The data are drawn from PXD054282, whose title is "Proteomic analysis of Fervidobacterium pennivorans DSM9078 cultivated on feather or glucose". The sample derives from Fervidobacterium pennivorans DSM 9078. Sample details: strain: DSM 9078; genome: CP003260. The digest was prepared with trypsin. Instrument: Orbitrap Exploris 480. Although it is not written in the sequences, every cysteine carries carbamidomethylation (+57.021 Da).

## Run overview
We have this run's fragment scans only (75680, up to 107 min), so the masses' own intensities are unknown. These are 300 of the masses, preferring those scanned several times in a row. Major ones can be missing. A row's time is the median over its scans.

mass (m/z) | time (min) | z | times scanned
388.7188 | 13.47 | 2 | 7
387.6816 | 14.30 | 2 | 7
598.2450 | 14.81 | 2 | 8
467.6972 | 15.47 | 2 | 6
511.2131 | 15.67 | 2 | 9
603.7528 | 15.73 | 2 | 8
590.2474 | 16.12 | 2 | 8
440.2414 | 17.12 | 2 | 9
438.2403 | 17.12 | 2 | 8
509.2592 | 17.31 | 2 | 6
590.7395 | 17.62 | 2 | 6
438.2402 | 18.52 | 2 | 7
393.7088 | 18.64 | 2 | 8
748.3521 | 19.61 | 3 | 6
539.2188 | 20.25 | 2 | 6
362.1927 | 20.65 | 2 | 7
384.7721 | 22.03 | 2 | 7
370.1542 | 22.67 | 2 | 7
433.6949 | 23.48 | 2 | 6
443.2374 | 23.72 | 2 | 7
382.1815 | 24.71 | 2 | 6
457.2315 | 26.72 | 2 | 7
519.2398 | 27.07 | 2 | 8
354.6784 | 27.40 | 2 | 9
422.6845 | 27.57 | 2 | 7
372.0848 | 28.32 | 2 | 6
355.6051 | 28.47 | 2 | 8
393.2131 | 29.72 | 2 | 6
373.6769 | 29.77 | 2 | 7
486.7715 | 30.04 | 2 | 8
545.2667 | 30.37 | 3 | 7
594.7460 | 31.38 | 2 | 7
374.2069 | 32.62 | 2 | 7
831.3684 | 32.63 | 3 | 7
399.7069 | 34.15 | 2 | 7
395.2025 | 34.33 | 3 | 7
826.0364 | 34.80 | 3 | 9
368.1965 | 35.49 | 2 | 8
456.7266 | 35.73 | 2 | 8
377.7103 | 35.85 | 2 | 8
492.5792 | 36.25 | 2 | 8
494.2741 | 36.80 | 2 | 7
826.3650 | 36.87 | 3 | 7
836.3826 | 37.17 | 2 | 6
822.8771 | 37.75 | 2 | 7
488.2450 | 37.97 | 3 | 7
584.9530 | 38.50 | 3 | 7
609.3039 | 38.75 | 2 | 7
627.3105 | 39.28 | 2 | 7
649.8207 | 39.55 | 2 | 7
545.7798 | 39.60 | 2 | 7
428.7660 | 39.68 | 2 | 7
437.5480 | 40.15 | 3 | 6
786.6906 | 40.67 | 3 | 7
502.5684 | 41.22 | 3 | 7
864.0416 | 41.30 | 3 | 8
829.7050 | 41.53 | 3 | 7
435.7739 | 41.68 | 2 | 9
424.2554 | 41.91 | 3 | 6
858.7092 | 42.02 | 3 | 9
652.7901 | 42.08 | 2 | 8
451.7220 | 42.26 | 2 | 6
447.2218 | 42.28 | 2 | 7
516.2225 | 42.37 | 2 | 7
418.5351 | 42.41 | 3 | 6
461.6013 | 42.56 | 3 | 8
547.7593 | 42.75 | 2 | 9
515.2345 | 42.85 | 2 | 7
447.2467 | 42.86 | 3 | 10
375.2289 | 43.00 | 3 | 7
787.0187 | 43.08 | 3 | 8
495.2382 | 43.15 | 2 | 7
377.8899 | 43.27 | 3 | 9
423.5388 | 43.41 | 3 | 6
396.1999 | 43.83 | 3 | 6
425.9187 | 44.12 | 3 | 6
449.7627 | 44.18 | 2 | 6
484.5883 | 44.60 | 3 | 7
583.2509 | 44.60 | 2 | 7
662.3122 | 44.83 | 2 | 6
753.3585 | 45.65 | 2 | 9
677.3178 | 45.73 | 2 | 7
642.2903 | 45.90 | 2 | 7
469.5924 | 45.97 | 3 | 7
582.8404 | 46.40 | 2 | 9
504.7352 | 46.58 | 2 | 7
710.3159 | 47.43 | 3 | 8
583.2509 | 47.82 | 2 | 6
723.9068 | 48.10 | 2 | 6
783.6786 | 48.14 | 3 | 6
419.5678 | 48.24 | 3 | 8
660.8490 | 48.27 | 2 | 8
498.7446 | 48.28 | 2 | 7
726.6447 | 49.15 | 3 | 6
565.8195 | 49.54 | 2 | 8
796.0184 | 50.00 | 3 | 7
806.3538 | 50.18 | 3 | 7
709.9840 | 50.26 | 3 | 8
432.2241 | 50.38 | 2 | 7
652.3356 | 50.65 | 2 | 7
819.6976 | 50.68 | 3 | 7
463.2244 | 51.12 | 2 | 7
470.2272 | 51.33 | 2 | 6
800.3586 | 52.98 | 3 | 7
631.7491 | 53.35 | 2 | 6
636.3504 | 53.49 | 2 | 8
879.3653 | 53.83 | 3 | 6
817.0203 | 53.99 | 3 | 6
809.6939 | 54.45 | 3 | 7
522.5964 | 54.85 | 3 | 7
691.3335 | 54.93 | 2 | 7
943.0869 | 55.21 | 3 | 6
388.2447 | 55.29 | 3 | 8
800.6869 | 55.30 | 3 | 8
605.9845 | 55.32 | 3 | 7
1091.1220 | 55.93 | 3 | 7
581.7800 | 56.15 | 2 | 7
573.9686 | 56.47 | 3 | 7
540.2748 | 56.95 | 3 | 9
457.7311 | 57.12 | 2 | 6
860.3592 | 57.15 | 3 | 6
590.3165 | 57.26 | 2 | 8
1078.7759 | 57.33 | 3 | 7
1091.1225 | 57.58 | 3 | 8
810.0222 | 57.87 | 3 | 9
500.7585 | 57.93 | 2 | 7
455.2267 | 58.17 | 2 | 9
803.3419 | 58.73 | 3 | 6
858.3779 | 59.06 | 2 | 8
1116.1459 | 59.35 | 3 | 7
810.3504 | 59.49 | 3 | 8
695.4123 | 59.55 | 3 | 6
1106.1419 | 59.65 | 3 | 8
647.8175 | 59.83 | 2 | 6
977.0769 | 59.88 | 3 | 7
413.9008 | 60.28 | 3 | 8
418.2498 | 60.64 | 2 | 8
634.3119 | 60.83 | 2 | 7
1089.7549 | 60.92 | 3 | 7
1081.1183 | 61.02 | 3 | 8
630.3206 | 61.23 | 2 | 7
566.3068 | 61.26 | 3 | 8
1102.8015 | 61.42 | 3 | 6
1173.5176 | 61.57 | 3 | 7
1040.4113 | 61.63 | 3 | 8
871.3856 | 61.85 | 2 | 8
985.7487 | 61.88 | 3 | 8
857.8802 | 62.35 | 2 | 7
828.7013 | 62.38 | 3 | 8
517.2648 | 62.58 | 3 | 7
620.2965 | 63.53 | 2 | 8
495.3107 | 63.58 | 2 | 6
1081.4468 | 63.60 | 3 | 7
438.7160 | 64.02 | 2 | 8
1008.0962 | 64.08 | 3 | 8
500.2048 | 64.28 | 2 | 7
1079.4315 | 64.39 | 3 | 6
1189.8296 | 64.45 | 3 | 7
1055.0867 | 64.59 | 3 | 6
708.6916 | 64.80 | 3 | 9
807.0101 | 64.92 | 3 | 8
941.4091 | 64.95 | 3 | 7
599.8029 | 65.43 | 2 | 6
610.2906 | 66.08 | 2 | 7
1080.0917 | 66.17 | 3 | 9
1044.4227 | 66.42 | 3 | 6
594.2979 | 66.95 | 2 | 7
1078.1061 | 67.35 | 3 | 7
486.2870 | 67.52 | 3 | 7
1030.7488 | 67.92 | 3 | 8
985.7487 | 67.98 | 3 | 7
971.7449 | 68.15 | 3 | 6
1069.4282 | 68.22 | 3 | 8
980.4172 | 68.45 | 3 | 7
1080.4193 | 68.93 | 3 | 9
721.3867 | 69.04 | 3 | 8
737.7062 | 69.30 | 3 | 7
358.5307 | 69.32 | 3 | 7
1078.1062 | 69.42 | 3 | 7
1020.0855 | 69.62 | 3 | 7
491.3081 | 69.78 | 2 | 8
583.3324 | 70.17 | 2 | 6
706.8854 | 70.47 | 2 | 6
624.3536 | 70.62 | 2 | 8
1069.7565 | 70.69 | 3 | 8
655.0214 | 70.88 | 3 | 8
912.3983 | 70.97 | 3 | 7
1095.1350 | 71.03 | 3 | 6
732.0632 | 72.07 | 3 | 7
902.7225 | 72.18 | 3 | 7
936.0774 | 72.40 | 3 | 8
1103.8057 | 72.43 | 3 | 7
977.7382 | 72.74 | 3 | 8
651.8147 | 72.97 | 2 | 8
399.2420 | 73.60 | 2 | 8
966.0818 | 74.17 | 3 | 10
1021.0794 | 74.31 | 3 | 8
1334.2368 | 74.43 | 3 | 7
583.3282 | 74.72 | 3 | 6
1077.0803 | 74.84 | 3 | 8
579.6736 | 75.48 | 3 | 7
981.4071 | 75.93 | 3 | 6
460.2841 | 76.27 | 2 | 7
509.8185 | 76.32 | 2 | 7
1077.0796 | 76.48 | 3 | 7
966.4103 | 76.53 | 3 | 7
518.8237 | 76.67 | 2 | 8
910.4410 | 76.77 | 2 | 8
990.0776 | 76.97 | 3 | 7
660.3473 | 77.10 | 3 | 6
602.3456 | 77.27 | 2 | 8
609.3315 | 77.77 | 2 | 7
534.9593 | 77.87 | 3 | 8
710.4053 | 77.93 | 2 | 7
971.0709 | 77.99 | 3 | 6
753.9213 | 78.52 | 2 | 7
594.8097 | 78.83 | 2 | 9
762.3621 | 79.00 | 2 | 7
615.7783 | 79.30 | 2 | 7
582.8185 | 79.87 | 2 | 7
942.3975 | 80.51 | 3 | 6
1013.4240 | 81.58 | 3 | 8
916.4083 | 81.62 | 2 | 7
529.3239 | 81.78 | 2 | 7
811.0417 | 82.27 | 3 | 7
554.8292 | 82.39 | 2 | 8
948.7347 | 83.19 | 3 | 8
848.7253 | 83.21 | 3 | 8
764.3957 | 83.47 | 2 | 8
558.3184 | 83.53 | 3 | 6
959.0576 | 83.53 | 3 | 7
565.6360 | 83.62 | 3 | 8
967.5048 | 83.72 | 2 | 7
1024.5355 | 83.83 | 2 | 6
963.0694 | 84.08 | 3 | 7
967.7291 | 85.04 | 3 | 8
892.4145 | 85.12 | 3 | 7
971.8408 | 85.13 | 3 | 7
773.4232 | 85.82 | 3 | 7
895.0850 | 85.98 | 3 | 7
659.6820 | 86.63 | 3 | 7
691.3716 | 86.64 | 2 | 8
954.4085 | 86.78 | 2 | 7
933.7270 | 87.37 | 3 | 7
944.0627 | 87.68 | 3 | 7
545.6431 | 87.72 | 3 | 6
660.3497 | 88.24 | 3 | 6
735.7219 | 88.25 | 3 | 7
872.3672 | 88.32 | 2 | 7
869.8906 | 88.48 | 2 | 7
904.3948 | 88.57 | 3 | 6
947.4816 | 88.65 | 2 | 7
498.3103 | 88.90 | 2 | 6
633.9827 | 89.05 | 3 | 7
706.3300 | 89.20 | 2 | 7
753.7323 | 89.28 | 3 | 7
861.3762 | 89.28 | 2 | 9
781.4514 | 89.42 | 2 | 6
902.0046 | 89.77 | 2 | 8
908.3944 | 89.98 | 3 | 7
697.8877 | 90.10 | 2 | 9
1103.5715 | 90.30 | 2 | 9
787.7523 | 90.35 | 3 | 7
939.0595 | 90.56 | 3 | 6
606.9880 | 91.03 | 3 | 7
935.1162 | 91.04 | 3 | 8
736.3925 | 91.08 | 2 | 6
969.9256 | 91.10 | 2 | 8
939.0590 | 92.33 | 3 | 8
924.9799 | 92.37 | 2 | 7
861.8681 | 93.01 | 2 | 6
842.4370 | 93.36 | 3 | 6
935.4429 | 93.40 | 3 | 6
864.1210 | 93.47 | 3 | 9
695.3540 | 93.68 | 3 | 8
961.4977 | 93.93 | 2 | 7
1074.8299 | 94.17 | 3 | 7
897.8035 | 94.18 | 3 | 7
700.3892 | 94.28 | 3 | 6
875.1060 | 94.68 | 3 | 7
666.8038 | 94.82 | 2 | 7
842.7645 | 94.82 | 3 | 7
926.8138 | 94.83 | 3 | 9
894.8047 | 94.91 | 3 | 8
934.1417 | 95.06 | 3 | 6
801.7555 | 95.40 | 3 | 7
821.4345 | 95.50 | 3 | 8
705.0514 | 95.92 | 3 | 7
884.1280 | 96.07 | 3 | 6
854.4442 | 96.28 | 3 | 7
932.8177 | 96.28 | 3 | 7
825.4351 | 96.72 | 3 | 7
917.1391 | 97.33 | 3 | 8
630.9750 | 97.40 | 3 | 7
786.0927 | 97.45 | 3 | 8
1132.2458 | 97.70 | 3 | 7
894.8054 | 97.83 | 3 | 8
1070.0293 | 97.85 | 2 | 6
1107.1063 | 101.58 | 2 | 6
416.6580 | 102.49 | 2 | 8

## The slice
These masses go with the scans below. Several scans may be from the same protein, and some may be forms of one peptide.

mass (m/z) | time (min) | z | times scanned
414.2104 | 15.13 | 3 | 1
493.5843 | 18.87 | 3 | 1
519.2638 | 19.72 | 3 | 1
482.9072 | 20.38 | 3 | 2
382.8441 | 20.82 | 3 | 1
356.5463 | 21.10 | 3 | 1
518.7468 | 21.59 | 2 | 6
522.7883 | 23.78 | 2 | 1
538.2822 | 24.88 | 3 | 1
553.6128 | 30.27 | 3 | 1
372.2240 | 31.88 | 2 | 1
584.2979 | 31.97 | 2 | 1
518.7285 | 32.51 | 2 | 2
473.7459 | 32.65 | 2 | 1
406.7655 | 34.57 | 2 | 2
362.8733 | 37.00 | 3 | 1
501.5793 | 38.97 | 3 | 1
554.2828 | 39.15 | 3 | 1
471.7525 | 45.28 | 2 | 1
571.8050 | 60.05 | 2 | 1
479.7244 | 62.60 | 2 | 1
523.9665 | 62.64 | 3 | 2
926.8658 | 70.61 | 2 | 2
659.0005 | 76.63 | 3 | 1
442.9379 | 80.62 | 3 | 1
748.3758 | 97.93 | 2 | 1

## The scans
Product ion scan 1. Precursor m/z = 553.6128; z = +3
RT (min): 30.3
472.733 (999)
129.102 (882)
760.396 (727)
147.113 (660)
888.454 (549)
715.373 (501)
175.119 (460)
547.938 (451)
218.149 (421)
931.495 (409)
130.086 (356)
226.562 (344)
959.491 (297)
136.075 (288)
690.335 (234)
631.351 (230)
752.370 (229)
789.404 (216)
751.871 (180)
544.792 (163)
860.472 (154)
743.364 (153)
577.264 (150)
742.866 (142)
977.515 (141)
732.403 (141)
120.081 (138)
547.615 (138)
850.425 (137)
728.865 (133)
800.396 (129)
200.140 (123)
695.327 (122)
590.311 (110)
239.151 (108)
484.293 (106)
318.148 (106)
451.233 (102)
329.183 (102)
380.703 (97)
Assigned peaks:
175.12	y1 +R
451.23	y3 +FE
472.73	y7(2+)
695.33	y12(2+)
751.87	y13(2+) +L
715.37	b7
742.87	b13(2+)
590.31	y4-17
743.36	y13-17(2+)
547.62	parent-18(3+)
547.94	parent-17(3+)
120.08	immonium F
136.08	immonium Y
752.37	y13(2+) 13C
Call: RLGVSSDSSYRFER (0.90)
From: Phenylalanine--tRNA ligase beta subunit (pheT, H9UCZ5)

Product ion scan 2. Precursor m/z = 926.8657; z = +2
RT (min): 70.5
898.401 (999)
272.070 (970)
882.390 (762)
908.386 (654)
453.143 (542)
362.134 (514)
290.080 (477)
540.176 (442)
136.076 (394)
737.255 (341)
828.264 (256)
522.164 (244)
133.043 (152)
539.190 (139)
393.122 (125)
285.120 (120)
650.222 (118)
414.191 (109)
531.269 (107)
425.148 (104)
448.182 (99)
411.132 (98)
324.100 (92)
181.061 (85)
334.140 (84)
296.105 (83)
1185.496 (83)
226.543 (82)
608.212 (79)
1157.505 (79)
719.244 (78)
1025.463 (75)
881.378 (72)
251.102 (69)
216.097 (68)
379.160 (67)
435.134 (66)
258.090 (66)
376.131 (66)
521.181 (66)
Assigned peaks: none
Call: not identified

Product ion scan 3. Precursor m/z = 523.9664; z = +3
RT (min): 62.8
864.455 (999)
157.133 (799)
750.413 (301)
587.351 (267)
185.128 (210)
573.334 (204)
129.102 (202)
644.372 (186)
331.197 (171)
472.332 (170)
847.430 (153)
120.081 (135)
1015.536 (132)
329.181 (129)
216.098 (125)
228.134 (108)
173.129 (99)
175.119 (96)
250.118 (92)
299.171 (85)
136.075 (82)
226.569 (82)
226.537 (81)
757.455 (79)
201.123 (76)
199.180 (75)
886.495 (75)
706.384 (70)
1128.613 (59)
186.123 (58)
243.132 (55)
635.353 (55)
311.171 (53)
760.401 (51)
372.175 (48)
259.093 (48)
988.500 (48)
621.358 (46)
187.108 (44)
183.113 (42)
Assigned peaks:
331.20	y3 +PSK
573.33	y6 +GGK
644.37	y7 +A
757.46	y8 +L
886.50	y9 +E
1015.54	y10 +E
621.36	y12(2+) +LI
201.12	b2 +LS
329.18	b3 +Q
129.10	y1-18
183.11	b2-18
311.17	b3-18
173.13	a2
299.17	int. LAGG
372.18	int. IEE
Call: LSQLIEELAGGKPSK (0.99)
From: Phenylalanine--tRNA ligase beta subunit (pheT, H9UCZ5)

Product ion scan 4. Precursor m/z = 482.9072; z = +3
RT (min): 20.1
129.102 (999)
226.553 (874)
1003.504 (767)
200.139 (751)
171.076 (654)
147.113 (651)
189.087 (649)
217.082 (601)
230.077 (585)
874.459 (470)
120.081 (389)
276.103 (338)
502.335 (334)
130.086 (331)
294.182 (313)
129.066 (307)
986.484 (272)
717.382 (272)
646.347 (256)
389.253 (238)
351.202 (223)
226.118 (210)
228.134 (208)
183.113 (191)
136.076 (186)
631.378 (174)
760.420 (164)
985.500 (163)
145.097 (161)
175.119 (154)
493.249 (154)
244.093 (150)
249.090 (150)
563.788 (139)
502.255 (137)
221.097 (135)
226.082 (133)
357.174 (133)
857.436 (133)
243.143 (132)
Assigned peaks:
147.11	y1 +K
389.25	y3 +NK
502.34	y4 +L
631.38	y5 +E
760.42	y6 +E
874.46	y7 +N
1003.50	y8 +E
502.26	y8(2+)
217.08	b2 +TD
129.10	y1-18
130.09	y1-17
857.44	y7-17
985.50	y8-18
986.48	y8-17
493.25	y8-18(2+)
189.09	a2
357.17	int. NIE
Call: TDNIENEELNKK (0.99)
From: Lipid A core-O-antigen ligase-like enyme (Ferpe_0250, H9UA53)

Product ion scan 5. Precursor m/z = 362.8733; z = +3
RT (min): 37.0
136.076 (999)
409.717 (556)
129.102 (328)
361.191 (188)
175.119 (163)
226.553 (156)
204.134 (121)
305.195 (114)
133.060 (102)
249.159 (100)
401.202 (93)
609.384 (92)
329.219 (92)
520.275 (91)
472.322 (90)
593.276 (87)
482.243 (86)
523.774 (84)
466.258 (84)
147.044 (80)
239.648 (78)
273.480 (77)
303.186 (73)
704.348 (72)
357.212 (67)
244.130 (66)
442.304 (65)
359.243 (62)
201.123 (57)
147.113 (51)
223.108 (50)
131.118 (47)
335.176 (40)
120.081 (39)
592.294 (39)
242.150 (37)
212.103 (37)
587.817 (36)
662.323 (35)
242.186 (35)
Assigned peaks:
175.12	y1 +R
359.24	y3 +IA
472.32	y4 +L
609.38	y5 +H
305.20	y5(2+)
136.08	immonium Y
Call: YNSLHLIAR (0.98)
From: Lipid A core-O-antigen ligase-like enyme (Ferpe_0250, H9UA53)

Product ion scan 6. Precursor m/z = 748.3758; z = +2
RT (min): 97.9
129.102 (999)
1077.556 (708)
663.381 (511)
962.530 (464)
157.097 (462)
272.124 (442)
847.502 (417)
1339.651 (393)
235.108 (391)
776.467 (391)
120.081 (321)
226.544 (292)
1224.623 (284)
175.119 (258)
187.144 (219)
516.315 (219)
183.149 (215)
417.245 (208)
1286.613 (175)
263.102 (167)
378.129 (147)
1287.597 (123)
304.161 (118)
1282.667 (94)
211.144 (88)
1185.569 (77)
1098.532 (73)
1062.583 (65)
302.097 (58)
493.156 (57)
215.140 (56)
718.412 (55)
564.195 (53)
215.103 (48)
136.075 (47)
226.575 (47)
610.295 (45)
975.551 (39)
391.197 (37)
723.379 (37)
Assigned peaks:
175.12	y1 +R
304.16	y2 +E
417.25	y3 +I
516.32	y4 +V
663.38	y5 +F
776.47	y6 +L
847.50	y7 +A
962.53	y8 +D
1077.56	y9 +D
1224.62	y10 +F
1339.65	y11 +D
157.10	b2 +GV
272.12	b3 +D
129.10	a2
215.10	int. VD
235.11	int. DF-28
263.10	int. DF
302.10	int. DDA
378.13	int. DFD
493.16	int. DFDD
120.08	immonium F
Call: GVDFDDALFVIER (0.99)
From: Phenylalanine--tRNA ligase beta subunit (pheT, H9UCZ5)
Probable co-eluting peptide: TIGYSGSILATQSAK (2+), giving b2 215.14, y7 718.41, y10 975.55, y11 1062.58, y13 1282.67

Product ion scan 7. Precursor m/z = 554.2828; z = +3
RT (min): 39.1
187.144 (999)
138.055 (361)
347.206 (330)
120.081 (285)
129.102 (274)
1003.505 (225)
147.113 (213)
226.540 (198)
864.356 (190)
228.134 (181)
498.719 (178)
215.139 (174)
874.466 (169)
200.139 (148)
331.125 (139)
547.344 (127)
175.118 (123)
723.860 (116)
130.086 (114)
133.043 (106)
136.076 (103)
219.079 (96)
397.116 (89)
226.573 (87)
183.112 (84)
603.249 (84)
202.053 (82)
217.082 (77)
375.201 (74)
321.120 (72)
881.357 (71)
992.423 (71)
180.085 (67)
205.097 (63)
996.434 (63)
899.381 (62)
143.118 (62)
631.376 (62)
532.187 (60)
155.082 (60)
Relative to scan 4, the neutral mass is about 214.13 Da heavier. Shared peaks include scan 4's y1, y5, y7 and y8.
Assigned peaks:
147.11	y1 +K
631.38	y5
874.47	y7 +NE
1003.51	y8 +E
723.86	y12(2+)
215.14	b2 +TL
129.10	y1-18
130.09	y1-17
187.14	a2
331.13	int. TDN
Call: TLTDNIENEELNKK (0.90)
From: Lipid A core-O-antigen ligase-like enyme (Ferpe_0250, H9UA53)

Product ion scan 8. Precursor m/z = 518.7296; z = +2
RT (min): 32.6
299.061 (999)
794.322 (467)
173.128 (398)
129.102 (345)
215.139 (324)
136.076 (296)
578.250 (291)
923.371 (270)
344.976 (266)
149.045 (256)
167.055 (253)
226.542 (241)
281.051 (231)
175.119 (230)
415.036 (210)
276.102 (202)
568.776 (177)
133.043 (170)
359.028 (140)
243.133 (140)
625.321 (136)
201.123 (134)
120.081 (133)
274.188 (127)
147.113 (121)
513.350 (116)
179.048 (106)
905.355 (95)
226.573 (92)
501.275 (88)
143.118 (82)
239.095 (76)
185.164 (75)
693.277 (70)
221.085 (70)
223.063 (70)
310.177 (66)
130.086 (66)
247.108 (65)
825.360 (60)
Assigned peaks:
175.12	y1 +R
578.25	y4 +GCW
693.28	y5 +D
794.32	y6 +T
923.37	y7 +E
243.13	b2 +IE
905.36	y7-18
215.14	a2
133.04	immonium C(cam)
Call: IETDGCWR (0.99)
From: Phenylalanine--tRNA ligase beta subunit (pheT, H9UCZ5)

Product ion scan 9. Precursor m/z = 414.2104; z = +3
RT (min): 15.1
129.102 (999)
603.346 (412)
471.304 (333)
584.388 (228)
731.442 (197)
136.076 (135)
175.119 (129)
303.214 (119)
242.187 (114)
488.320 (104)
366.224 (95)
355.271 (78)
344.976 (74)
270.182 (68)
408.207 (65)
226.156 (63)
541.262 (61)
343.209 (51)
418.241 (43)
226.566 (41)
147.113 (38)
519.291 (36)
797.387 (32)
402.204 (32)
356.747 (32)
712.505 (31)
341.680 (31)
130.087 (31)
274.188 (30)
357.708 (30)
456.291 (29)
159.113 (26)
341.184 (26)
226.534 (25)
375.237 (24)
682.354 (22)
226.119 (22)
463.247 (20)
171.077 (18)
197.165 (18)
Assigned peaks:
175.12	y1 +R
303.21	y2 +K
418.24	y3 +D
519.29	y4 +T
682.35	y5 +Y
341.68	y5(2+)
797.39	y6 +D
463.25	y7(2+) +K
541.26	b5-18
408.21	parent-18(3+)
136.08	immonium Y
Call: ESVKDYTDKR (0.99)
From: Phenylalanine--tRNA ligase beta subunit (pheT, H9UCZ5)
Probable co-eluting peptide: PKDITVR (2+), giving b2 226.16, y2 274.19, b3 341.18, y3 375.24, y4 488.32, y5 603.35, y6 731.44

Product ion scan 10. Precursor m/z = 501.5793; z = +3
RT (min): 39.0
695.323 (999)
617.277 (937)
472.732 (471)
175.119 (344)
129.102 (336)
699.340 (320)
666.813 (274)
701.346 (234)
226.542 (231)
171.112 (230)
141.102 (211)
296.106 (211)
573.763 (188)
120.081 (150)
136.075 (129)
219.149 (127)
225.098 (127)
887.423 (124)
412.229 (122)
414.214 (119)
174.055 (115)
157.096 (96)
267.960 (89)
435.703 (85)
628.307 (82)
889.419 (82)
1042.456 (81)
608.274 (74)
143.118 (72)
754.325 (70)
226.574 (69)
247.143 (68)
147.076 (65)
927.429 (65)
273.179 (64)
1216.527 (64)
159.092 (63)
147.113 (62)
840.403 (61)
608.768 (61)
Relative to scan 1, the neutral mass is about 156.10 Da lighter. Recurring here: that scan's y1, y7(2+) and y12(2+).
Assigned peaks:
175.12	y1 +R
472.73	y7(2+)
573.76	y9(2+) +SD
617.28	y10(2+) +S
666.81	y11(2+) +V
695.32	y12(2+) +G
171.11	b2 +LG
840.40	y6-17
927.43	y7-17
1042.46	y8-17
1216.53	y10-17
608.27	y10-18(2+)
608.77	y10-17(2+)
143.12	a2
129.10	int. GV-28
157.10	int. GV
120.08	immonium F
136.08	immonium Y
Call: LGVSSDSSYRFER (0.99)
From: Phenylalanine--tRNA ligase beta subunit (pheT, H9UCZ5)

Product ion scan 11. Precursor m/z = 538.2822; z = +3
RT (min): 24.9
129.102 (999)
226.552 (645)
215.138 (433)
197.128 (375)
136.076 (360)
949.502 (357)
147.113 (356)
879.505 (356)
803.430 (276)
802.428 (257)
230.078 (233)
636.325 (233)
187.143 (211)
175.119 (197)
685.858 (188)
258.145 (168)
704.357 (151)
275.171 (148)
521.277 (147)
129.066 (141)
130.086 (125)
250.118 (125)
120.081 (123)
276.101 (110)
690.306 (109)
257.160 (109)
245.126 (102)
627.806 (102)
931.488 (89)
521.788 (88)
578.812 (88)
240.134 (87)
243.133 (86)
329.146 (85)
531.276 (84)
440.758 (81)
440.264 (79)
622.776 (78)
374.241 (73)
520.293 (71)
Assigned peaks:
147.11	y1 +K
275.17	y2 +Q
879.51	y7
521.79	y8(2+) +Y
578.81	y9(2+) +N
636.33	y10(2+) +D
685.86	y11(2+) +V
243.13	b2 +EI
129.10	y1-18
130.09	y1-17
257.16	y2-18
258.15	y2-17
627.81	y10-17(2+)
215.14	a2
329.15	int. VDN
136.08	immonium Y
Call: EIVDNYPHKIEQK (0.99)
From: Phenylalanine--tRNA ligase beta subunit (pheT, H9UCZ5)

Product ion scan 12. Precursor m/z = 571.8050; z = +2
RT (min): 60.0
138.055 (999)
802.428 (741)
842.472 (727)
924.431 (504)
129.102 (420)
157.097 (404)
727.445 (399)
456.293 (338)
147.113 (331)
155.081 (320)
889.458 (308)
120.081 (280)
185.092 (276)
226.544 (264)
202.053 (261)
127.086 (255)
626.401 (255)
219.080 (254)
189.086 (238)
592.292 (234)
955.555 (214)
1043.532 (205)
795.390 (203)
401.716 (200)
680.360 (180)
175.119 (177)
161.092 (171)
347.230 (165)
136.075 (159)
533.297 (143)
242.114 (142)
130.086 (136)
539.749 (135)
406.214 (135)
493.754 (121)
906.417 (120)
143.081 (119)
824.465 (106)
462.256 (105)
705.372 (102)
Assigned peaks:
147.11	y1 +K
406.21	y3 +MQ
592.29	y4 +W
705.37	y5 +L
802.43	y6 +P
401.72	y6(2+)
889.46	y7 +S
493.75	y8(2+) +P
1043.53	y9 +G
157.10	b2 +VG
130.09	y1-17
129.10	a2
242.11	int. GPS
Call: VGPSPLWMQK (0.99)
From: Phenylalanine--tRNA ligase beta subunit (pheT, H9UCZ5)

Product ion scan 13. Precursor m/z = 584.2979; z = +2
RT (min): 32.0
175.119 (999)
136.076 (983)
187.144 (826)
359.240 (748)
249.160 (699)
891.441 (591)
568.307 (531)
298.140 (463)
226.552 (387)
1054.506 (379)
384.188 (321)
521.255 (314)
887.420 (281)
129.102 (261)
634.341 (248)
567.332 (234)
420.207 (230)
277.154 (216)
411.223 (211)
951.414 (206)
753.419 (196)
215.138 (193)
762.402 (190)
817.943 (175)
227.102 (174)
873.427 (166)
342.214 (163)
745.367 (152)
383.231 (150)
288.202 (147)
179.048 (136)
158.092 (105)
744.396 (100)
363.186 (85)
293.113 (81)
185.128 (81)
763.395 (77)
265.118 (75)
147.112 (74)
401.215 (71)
Assigned peaks:
147.11	y1 +K
363.19	y3 +SE
420.21	y4 +G
521.26	y5 +T
634.34	y6 +L
762.40	y7 +Q
891.44	y8 +E
1054.51	y9 +Y
277.15	b2 +IY
129.10	y1-18
745.37	y7-17
873.43	y8-18
249.16	a2
136.08	immonium Y
Call: IYEQLTGSEK (0.99)
From: Geranylgeranyl pyrophosphate synthase (Ferpe_0212, H9UA20)

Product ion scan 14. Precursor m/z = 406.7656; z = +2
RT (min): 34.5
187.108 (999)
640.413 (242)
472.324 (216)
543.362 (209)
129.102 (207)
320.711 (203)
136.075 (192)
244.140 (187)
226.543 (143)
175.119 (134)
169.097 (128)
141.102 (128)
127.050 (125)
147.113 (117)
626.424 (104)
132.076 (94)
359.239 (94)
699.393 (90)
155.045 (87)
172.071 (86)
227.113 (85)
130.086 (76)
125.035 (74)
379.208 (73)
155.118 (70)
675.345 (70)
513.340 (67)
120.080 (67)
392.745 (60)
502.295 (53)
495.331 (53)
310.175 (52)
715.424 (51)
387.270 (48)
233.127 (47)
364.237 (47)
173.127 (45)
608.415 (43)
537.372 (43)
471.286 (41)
Assigned peaks: none
Call: not identified

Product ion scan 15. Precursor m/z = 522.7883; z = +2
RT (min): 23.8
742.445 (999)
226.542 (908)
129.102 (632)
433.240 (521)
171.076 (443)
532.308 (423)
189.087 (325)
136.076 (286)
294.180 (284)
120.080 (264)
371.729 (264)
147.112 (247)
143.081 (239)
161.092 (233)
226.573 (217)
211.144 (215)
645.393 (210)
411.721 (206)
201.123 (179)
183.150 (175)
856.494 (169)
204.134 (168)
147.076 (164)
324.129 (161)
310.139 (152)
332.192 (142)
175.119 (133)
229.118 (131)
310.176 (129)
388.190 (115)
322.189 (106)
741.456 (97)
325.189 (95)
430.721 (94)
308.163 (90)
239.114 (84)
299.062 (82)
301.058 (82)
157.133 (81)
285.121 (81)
Assigned peaks:
147.11	y1 +K
204.13	y2 +G
332.19	y3 +Q
433.24	y4 +T
532.31	y5 +V
645.39	y6 +L
742.45	y7 +P
371.73	y7(2+)
856.49	y8 +N
189.09	b2 +ST
129.10	y1-18
171.08	b2-18
285.12	b3-18
161.09	a2
183.15	int. PL-28
201.12	int. VT
211.14	int. PL
325.19	int. NPL
Call: STNPLVTQGK (0.99)
From: Amino acid/amide ABC transporter substrate-binding protein, HAAT family (Ferpe_1498, H9UDH4)

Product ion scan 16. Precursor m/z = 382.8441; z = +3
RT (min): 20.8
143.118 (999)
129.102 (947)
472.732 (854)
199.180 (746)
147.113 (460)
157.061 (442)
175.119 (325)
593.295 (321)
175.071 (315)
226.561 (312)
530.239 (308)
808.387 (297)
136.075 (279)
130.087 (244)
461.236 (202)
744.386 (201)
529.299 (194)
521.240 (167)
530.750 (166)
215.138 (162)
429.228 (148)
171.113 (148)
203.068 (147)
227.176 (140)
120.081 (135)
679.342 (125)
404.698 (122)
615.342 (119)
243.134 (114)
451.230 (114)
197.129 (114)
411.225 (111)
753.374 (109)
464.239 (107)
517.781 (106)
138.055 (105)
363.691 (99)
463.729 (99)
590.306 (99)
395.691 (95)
Against scan 1, the neutral mass is about 512.31 Da lighter. Recurring here: scan 1's y1, y3 and y7(2+). Shifted by that mass: scan 1's b7 to 203.07 (b2 here).
Assigned peaks:
175.12	y1 +R
451.23	y3 +FE
472.73	y7(2+)
203.07	b2 +SD
590.31	y4-17
753.37	y5-17
463.73	y7-18(2+)
521.24	y8-18(2+)
175.07	a2
120.08	immonium F
136.08	immonium Y
Call: SDSSYRFER (0.98)
From: Phenylalanine--tRNA ligase beta subunit (pheT, H9UCZ5)

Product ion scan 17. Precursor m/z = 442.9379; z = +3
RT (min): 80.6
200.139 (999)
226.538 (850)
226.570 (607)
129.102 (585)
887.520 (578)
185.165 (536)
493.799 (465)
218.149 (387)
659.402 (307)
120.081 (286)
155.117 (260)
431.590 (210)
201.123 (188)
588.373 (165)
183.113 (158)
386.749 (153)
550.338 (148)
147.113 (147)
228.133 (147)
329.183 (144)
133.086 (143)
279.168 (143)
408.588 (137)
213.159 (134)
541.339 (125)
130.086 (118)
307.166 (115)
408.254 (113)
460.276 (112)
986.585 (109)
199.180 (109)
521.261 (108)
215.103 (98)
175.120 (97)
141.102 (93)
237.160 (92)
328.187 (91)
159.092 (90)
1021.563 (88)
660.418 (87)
Assigned peaks:
147.11	y1 +K
218.15	y2 +A
460.28	y4 +LE
588.37	y5 +K
659.40	y6 +A
386.75	y7(2+) +L
887.52	y8 +D
986.59	y9 +V
493.80	y9(2+)
550.34	y10(2+) +L
228.13	b2 +NL
129.10	y1-18
130.09	y1-17
201.12	y2-17
329.18	y3-18
541.34	y10-18(2+)
200.14	a2
185.17	int. LV-28
213.16	int. LV
215.10	int. VD
328.19	int. LVD
Call: NLLVDLAKLEAK (0.50); or NLLVDIAKLEAK (0.50)
From: Lipid A core-O-antigen ligase-like enyme (Ferpe_0250, H9UA53)

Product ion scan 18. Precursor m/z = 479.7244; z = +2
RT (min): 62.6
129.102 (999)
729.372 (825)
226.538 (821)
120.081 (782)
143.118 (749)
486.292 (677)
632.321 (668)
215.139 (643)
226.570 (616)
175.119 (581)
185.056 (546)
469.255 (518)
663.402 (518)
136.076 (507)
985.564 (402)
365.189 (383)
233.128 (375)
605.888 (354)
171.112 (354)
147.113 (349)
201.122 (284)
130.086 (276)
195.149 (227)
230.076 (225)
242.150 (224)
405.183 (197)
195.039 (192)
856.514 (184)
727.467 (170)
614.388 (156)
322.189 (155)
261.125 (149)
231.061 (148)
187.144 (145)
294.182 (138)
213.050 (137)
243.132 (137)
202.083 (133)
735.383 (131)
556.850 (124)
Assigned peaks:
175.12	y1 +R
322.19	y2 +F
469.26	y3 +F
632.32	y4 +Y
729.37	y5 +P
365.19	y5(2+)
230.08	b2 +DN
213.05	b2-17
202.08	a2
120.08	immonium F
136.08	immonium Y
Call: DNPYFFR (0.90)
From: Lipid A core-O-antigen ligase-like enyme (Ferpe_0250, H9UA53)

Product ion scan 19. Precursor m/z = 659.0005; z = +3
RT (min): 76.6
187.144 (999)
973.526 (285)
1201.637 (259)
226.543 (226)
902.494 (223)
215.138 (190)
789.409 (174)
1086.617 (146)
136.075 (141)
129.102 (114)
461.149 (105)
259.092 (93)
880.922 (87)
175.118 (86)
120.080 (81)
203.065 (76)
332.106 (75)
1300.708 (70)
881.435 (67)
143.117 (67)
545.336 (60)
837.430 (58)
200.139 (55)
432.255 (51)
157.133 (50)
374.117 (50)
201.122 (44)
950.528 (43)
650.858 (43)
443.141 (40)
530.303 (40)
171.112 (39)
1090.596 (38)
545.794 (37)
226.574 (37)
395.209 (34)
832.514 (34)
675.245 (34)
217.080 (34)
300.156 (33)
Assigned peaks:
175.12	y1 +R
432.26	y3 +KE
545.34	y4 +I
789.41	y6 +ED
395.21	y6(2+)
902.49	y7 +L
973.53	y8 +A
1086.62	y9 +L
1201.64	y10 +D
1300.71	y11 +V
650.86	y11(2+)
837.43	y14(2+) +DEE
880.92	y15(2+) +S
215.14	b2 +TL
187.14	a2
201.12	int. LS
203.07	int. SD
259.09	int. EE
300.16	int. DLA
332.11	int. SDE
374.12	int. DEE
461.15	int. SDEE
Call: TLSDEEVDLALEDIKER (0.75); or TLSDEEVDLAIEDIKER (0.25)
From: Phenylalanine--tRNA ligase beta subunit (pheT, H9UCZ5)

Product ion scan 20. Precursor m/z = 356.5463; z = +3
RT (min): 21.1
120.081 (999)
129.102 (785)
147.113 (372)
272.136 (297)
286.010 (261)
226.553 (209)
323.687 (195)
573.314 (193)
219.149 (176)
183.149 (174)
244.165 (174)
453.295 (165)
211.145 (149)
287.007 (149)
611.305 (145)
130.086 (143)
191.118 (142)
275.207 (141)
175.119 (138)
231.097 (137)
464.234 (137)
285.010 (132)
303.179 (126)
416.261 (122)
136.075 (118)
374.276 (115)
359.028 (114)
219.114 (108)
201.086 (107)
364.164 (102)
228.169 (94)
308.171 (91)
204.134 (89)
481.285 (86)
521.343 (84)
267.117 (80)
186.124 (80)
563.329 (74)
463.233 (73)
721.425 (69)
Assigned peaks:
147.11	y1 +K
275.21	y2 +K
374.28	y3 +V
521.34	y4 +F
721.43	y6 +EA
129.10	y1-18
130.09	y1-17
120.08	immonium F
Call: KFAEAFVKK (0.99)
From: Amino acid/amide ABC transporter substrate-binding protein, HAAT family (Ferpe_1498, H9UDH4)

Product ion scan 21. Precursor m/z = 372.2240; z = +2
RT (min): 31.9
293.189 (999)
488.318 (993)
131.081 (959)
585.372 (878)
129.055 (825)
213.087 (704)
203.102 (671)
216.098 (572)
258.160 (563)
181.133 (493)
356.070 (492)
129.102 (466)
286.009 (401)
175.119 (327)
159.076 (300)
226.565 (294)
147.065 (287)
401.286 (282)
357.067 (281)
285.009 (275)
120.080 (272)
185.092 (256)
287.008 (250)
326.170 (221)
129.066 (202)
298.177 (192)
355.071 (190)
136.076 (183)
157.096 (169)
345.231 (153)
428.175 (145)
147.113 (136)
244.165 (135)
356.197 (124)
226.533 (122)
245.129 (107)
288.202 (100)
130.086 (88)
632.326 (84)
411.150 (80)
Assigned peaks:
175.12	y1 +R
288.20	y2 +L
401.29	y3 +L
488.32	y4 +S
585.37	y5 +P
293.19	y5(2+)
159.08	b2 +SA
131.08	a2
298.18	int. PSL
Call: SAPSLLR (0.98)
From: Lipid A core-O-antigen ligase-like enyme (Ferpe_0250, H9UA53)

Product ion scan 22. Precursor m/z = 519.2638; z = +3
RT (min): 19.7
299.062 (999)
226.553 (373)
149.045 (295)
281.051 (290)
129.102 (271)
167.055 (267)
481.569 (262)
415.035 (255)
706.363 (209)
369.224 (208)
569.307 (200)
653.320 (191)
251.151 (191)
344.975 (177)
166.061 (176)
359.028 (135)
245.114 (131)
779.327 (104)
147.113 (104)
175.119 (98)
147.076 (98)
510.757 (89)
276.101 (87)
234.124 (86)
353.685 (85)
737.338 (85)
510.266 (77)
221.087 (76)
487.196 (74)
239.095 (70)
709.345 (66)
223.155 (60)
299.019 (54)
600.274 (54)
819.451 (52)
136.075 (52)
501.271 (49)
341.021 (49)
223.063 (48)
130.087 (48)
Assigned peaks:
175.12	y1 +R
369.22	y3 +PP
569.31	y5 +AE
706.36	y6 +H
353.69	y6(2+)
819.45	y7 +L
653.32	y11(2+)
481.57	y12(3+) +H
251.15	b2 +IH
600.27	b5 +GYE
737.34	b6 +H
223.16	a2
709.35	a6
487.20	int. HGYE
136.08	immonium Y
Call: IHGYEHLHAEPPR (0.99)
From: Phenylalanine--tRNA ligase beta subunit (pheT, H9UCZ5)

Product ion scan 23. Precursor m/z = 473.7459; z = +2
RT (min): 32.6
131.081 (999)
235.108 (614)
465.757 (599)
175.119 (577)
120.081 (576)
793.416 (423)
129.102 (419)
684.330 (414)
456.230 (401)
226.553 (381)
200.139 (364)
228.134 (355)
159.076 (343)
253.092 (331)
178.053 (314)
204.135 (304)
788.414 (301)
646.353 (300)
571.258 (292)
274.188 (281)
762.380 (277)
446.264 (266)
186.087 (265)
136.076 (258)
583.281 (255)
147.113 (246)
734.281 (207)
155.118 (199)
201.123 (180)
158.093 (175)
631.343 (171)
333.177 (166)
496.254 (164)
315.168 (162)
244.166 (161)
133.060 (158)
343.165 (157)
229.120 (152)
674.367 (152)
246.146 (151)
Assigned peaks:
147.11	y1 +K
204.14	y2 +G
333.18	y3 +E
446.26	y4 +L
674.37	y6 +DI
788.41	y7 +N
159.08	b2 +SA
129.10	y1-18
315.17	y3-18
131.08	a2
Call: SANDILEGK (0.99)
From: Geranylgeranyl pyrophosphate synthase (Ferpe_0212, H9UA20)

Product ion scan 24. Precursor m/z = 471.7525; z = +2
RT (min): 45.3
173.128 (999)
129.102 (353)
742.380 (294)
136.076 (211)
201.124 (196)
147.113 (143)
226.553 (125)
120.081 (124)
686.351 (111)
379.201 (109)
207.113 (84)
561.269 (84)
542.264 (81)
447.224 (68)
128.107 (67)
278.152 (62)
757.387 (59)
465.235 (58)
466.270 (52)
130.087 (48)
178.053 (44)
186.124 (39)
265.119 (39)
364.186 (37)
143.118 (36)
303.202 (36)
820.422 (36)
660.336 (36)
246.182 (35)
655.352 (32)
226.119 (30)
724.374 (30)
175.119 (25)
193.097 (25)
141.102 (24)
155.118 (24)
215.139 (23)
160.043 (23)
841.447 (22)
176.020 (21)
Assigned peaks:
147.11	y1 +K
278.15	y2 +M
379.20	y3 +T
542.26	y4 +Y
655.35	y5 +L
742.38	y6 +S
841.45	y7 +V
201.12	b2 +TV
129.10	y1-18
130.09	y1-17
724.37	y6-18
173.13	a2
265.12	int. YT
364.19	int. SLY
465.24	int. SLYT
136.08	immonium Y
Call: TVSLYTMK (0.99)
From: Phenylalanine--tRNA ligase beta subunit (pheT, H9UCZ5)

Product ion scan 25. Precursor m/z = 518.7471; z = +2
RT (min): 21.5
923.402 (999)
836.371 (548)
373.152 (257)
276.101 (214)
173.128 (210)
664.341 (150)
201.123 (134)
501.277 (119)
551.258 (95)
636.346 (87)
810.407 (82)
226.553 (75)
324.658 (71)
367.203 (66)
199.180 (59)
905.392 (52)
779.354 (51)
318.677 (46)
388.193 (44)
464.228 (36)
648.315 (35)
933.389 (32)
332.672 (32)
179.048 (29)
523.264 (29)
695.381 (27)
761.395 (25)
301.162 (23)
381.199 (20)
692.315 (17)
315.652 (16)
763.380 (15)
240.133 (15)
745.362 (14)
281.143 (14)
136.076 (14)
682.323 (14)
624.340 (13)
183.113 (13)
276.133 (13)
Assigned peaks: none
Call: none found

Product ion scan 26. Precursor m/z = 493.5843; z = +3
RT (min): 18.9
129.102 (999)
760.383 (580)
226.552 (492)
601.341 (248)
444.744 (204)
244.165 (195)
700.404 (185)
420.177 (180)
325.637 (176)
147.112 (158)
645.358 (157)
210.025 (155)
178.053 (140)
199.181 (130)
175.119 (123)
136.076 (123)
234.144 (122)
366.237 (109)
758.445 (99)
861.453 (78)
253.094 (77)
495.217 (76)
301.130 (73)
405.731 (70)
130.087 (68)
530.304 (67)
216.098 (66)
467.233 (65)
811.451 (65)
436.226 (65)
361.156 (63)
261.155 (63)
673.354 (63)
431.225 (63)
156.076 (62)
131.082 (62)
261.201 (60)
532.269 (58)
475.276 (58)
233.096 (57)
Assigned peaks:
147.11	y1 +K
234.14	y2 +S
758.45	y7
301.13	b2 +HY
325.64	b5(2+) +HPD
361.16	b6(2+) +A
129.10	y1-18
130.09	y1-17
420.18	b3-18
136.08	immonium Y
Call: HYHPDAPVTQVSK (0.90)
From: Amino acid/amide ABC transporter substrate-binding protein, HAAT family (Ferpe_1498, H9UDH4)

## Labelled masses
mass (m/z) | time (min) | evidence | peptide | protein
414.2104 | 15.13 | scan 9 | ESVKDYTDKR | pheT
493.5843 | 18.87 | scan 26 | HYHPDAPVTQVSK | Amino acid/amide ABC transporter substrate-binding protein, HAAT family (H9UDH4)
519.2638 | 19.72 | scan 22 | IHGYEHLHAEPPR | pheT
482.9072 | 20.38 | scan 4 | TDNIENEELNKK | Lipid A core-O-antigen ligase-like enyme (H9UA53)
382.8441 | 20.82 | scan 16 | SDSSYRFER | pheT
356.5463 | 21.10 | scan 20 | KFAEAFVKK | Amino acid/amide ABC transporter substrate-binding protein, HAAT family (H9UDH4)
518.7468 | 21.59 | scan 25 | unknown | -
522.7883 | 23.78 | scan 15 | STNPLVTQGK | Amino acid/amide ABC transporter substrate-binding protein, HAAT family (H9UDH4)
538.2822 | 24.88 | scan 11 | EIVDNYPHKIEQK | pheT
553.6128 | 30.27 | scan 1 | RLGVSSDSSYRFER | pheT
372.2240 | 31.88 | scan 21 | SAPSLLR | Lipid A core-O-antigen ligase-like enyme (H9UA53)
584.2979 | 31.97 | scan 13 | IYEQLTGSEK | Geranylgeranyl pyrophosphate synthase (H9UA20)
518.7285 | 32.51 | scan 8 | IETDGCWR | pheT
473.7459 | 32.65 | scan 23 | SANDILEGK | Geranylgeranyl pyrophosphate synthase (H9UA20)
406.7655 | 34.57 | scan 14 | unknown | -
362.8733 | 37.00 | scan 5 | YNSLHLIAR | Lipid A core-O-antigen ligase-like enyme (H9UA53)
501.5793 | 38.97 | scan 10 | LGVSSDSSYRFER | pheT
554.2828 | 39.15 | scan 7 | TLTDNIENEELNKK | Lipid A core-O-antigen ligase-like enyme (H9UA53)
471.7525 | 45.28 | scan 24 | TVSLYTMK | pheT
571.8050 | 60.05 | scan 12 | VGPSPLWMQK | pheT
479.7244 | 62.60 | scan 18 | DNPYFFR | Lipid A core-O-antigen ligase-like enyme (H9UA53)
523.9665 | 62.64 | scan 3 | LSQLIEELAGGKPSK | pheT
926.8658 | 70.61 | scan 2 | unknown | -
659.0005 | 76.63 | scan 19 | TLSDEEVDLALEDIKER (I or L uncertain) | pheT
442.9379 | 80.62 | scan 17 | NLLVDLAKLEAK (I or L uncertain) | Lipid A core-O-antigen ligase-like enyme (H9UA53)
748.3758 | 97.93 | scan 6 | GVDFDDALFVIER | pheT

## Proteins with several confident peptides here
- Scans 1, 3, 6, 8, 9, 10, 11, 12, 16, 19, 22 and 24: 12 peptides of Phenylalanine--tRNA ligase beta subunit (pheT, H9UCZ5). These scans cover residues 204-211, 222-231, 344-398, 461-473, 590-607 and 753-769 of its 780 residues.
- Scans 4, 5, 7, 17, 18 and 21: 6 peptides of Lipid A core-O-antigen ligase-like enyme (Ferpe_0250, H9UA53). These scans cover residues 86-92, 263-269, 732-754 and 823-834 of its 1090 residues.
- Scans 13 and 23: 2 peptides of Geranylgeranyl pyrophosphate synthase (Ferpe_0212, H9UA20). These scans cover residues 116-125 and 259-267 of its 360 residues.
- Scans 15, 20 and 26: 3 peptides of Amino acid/amide ABC transporter substrate-binding protein, HAAT family (Ferpe_1498, H9UDH4). These scans cover residues 119-128 and 266-287 of its 373 residues.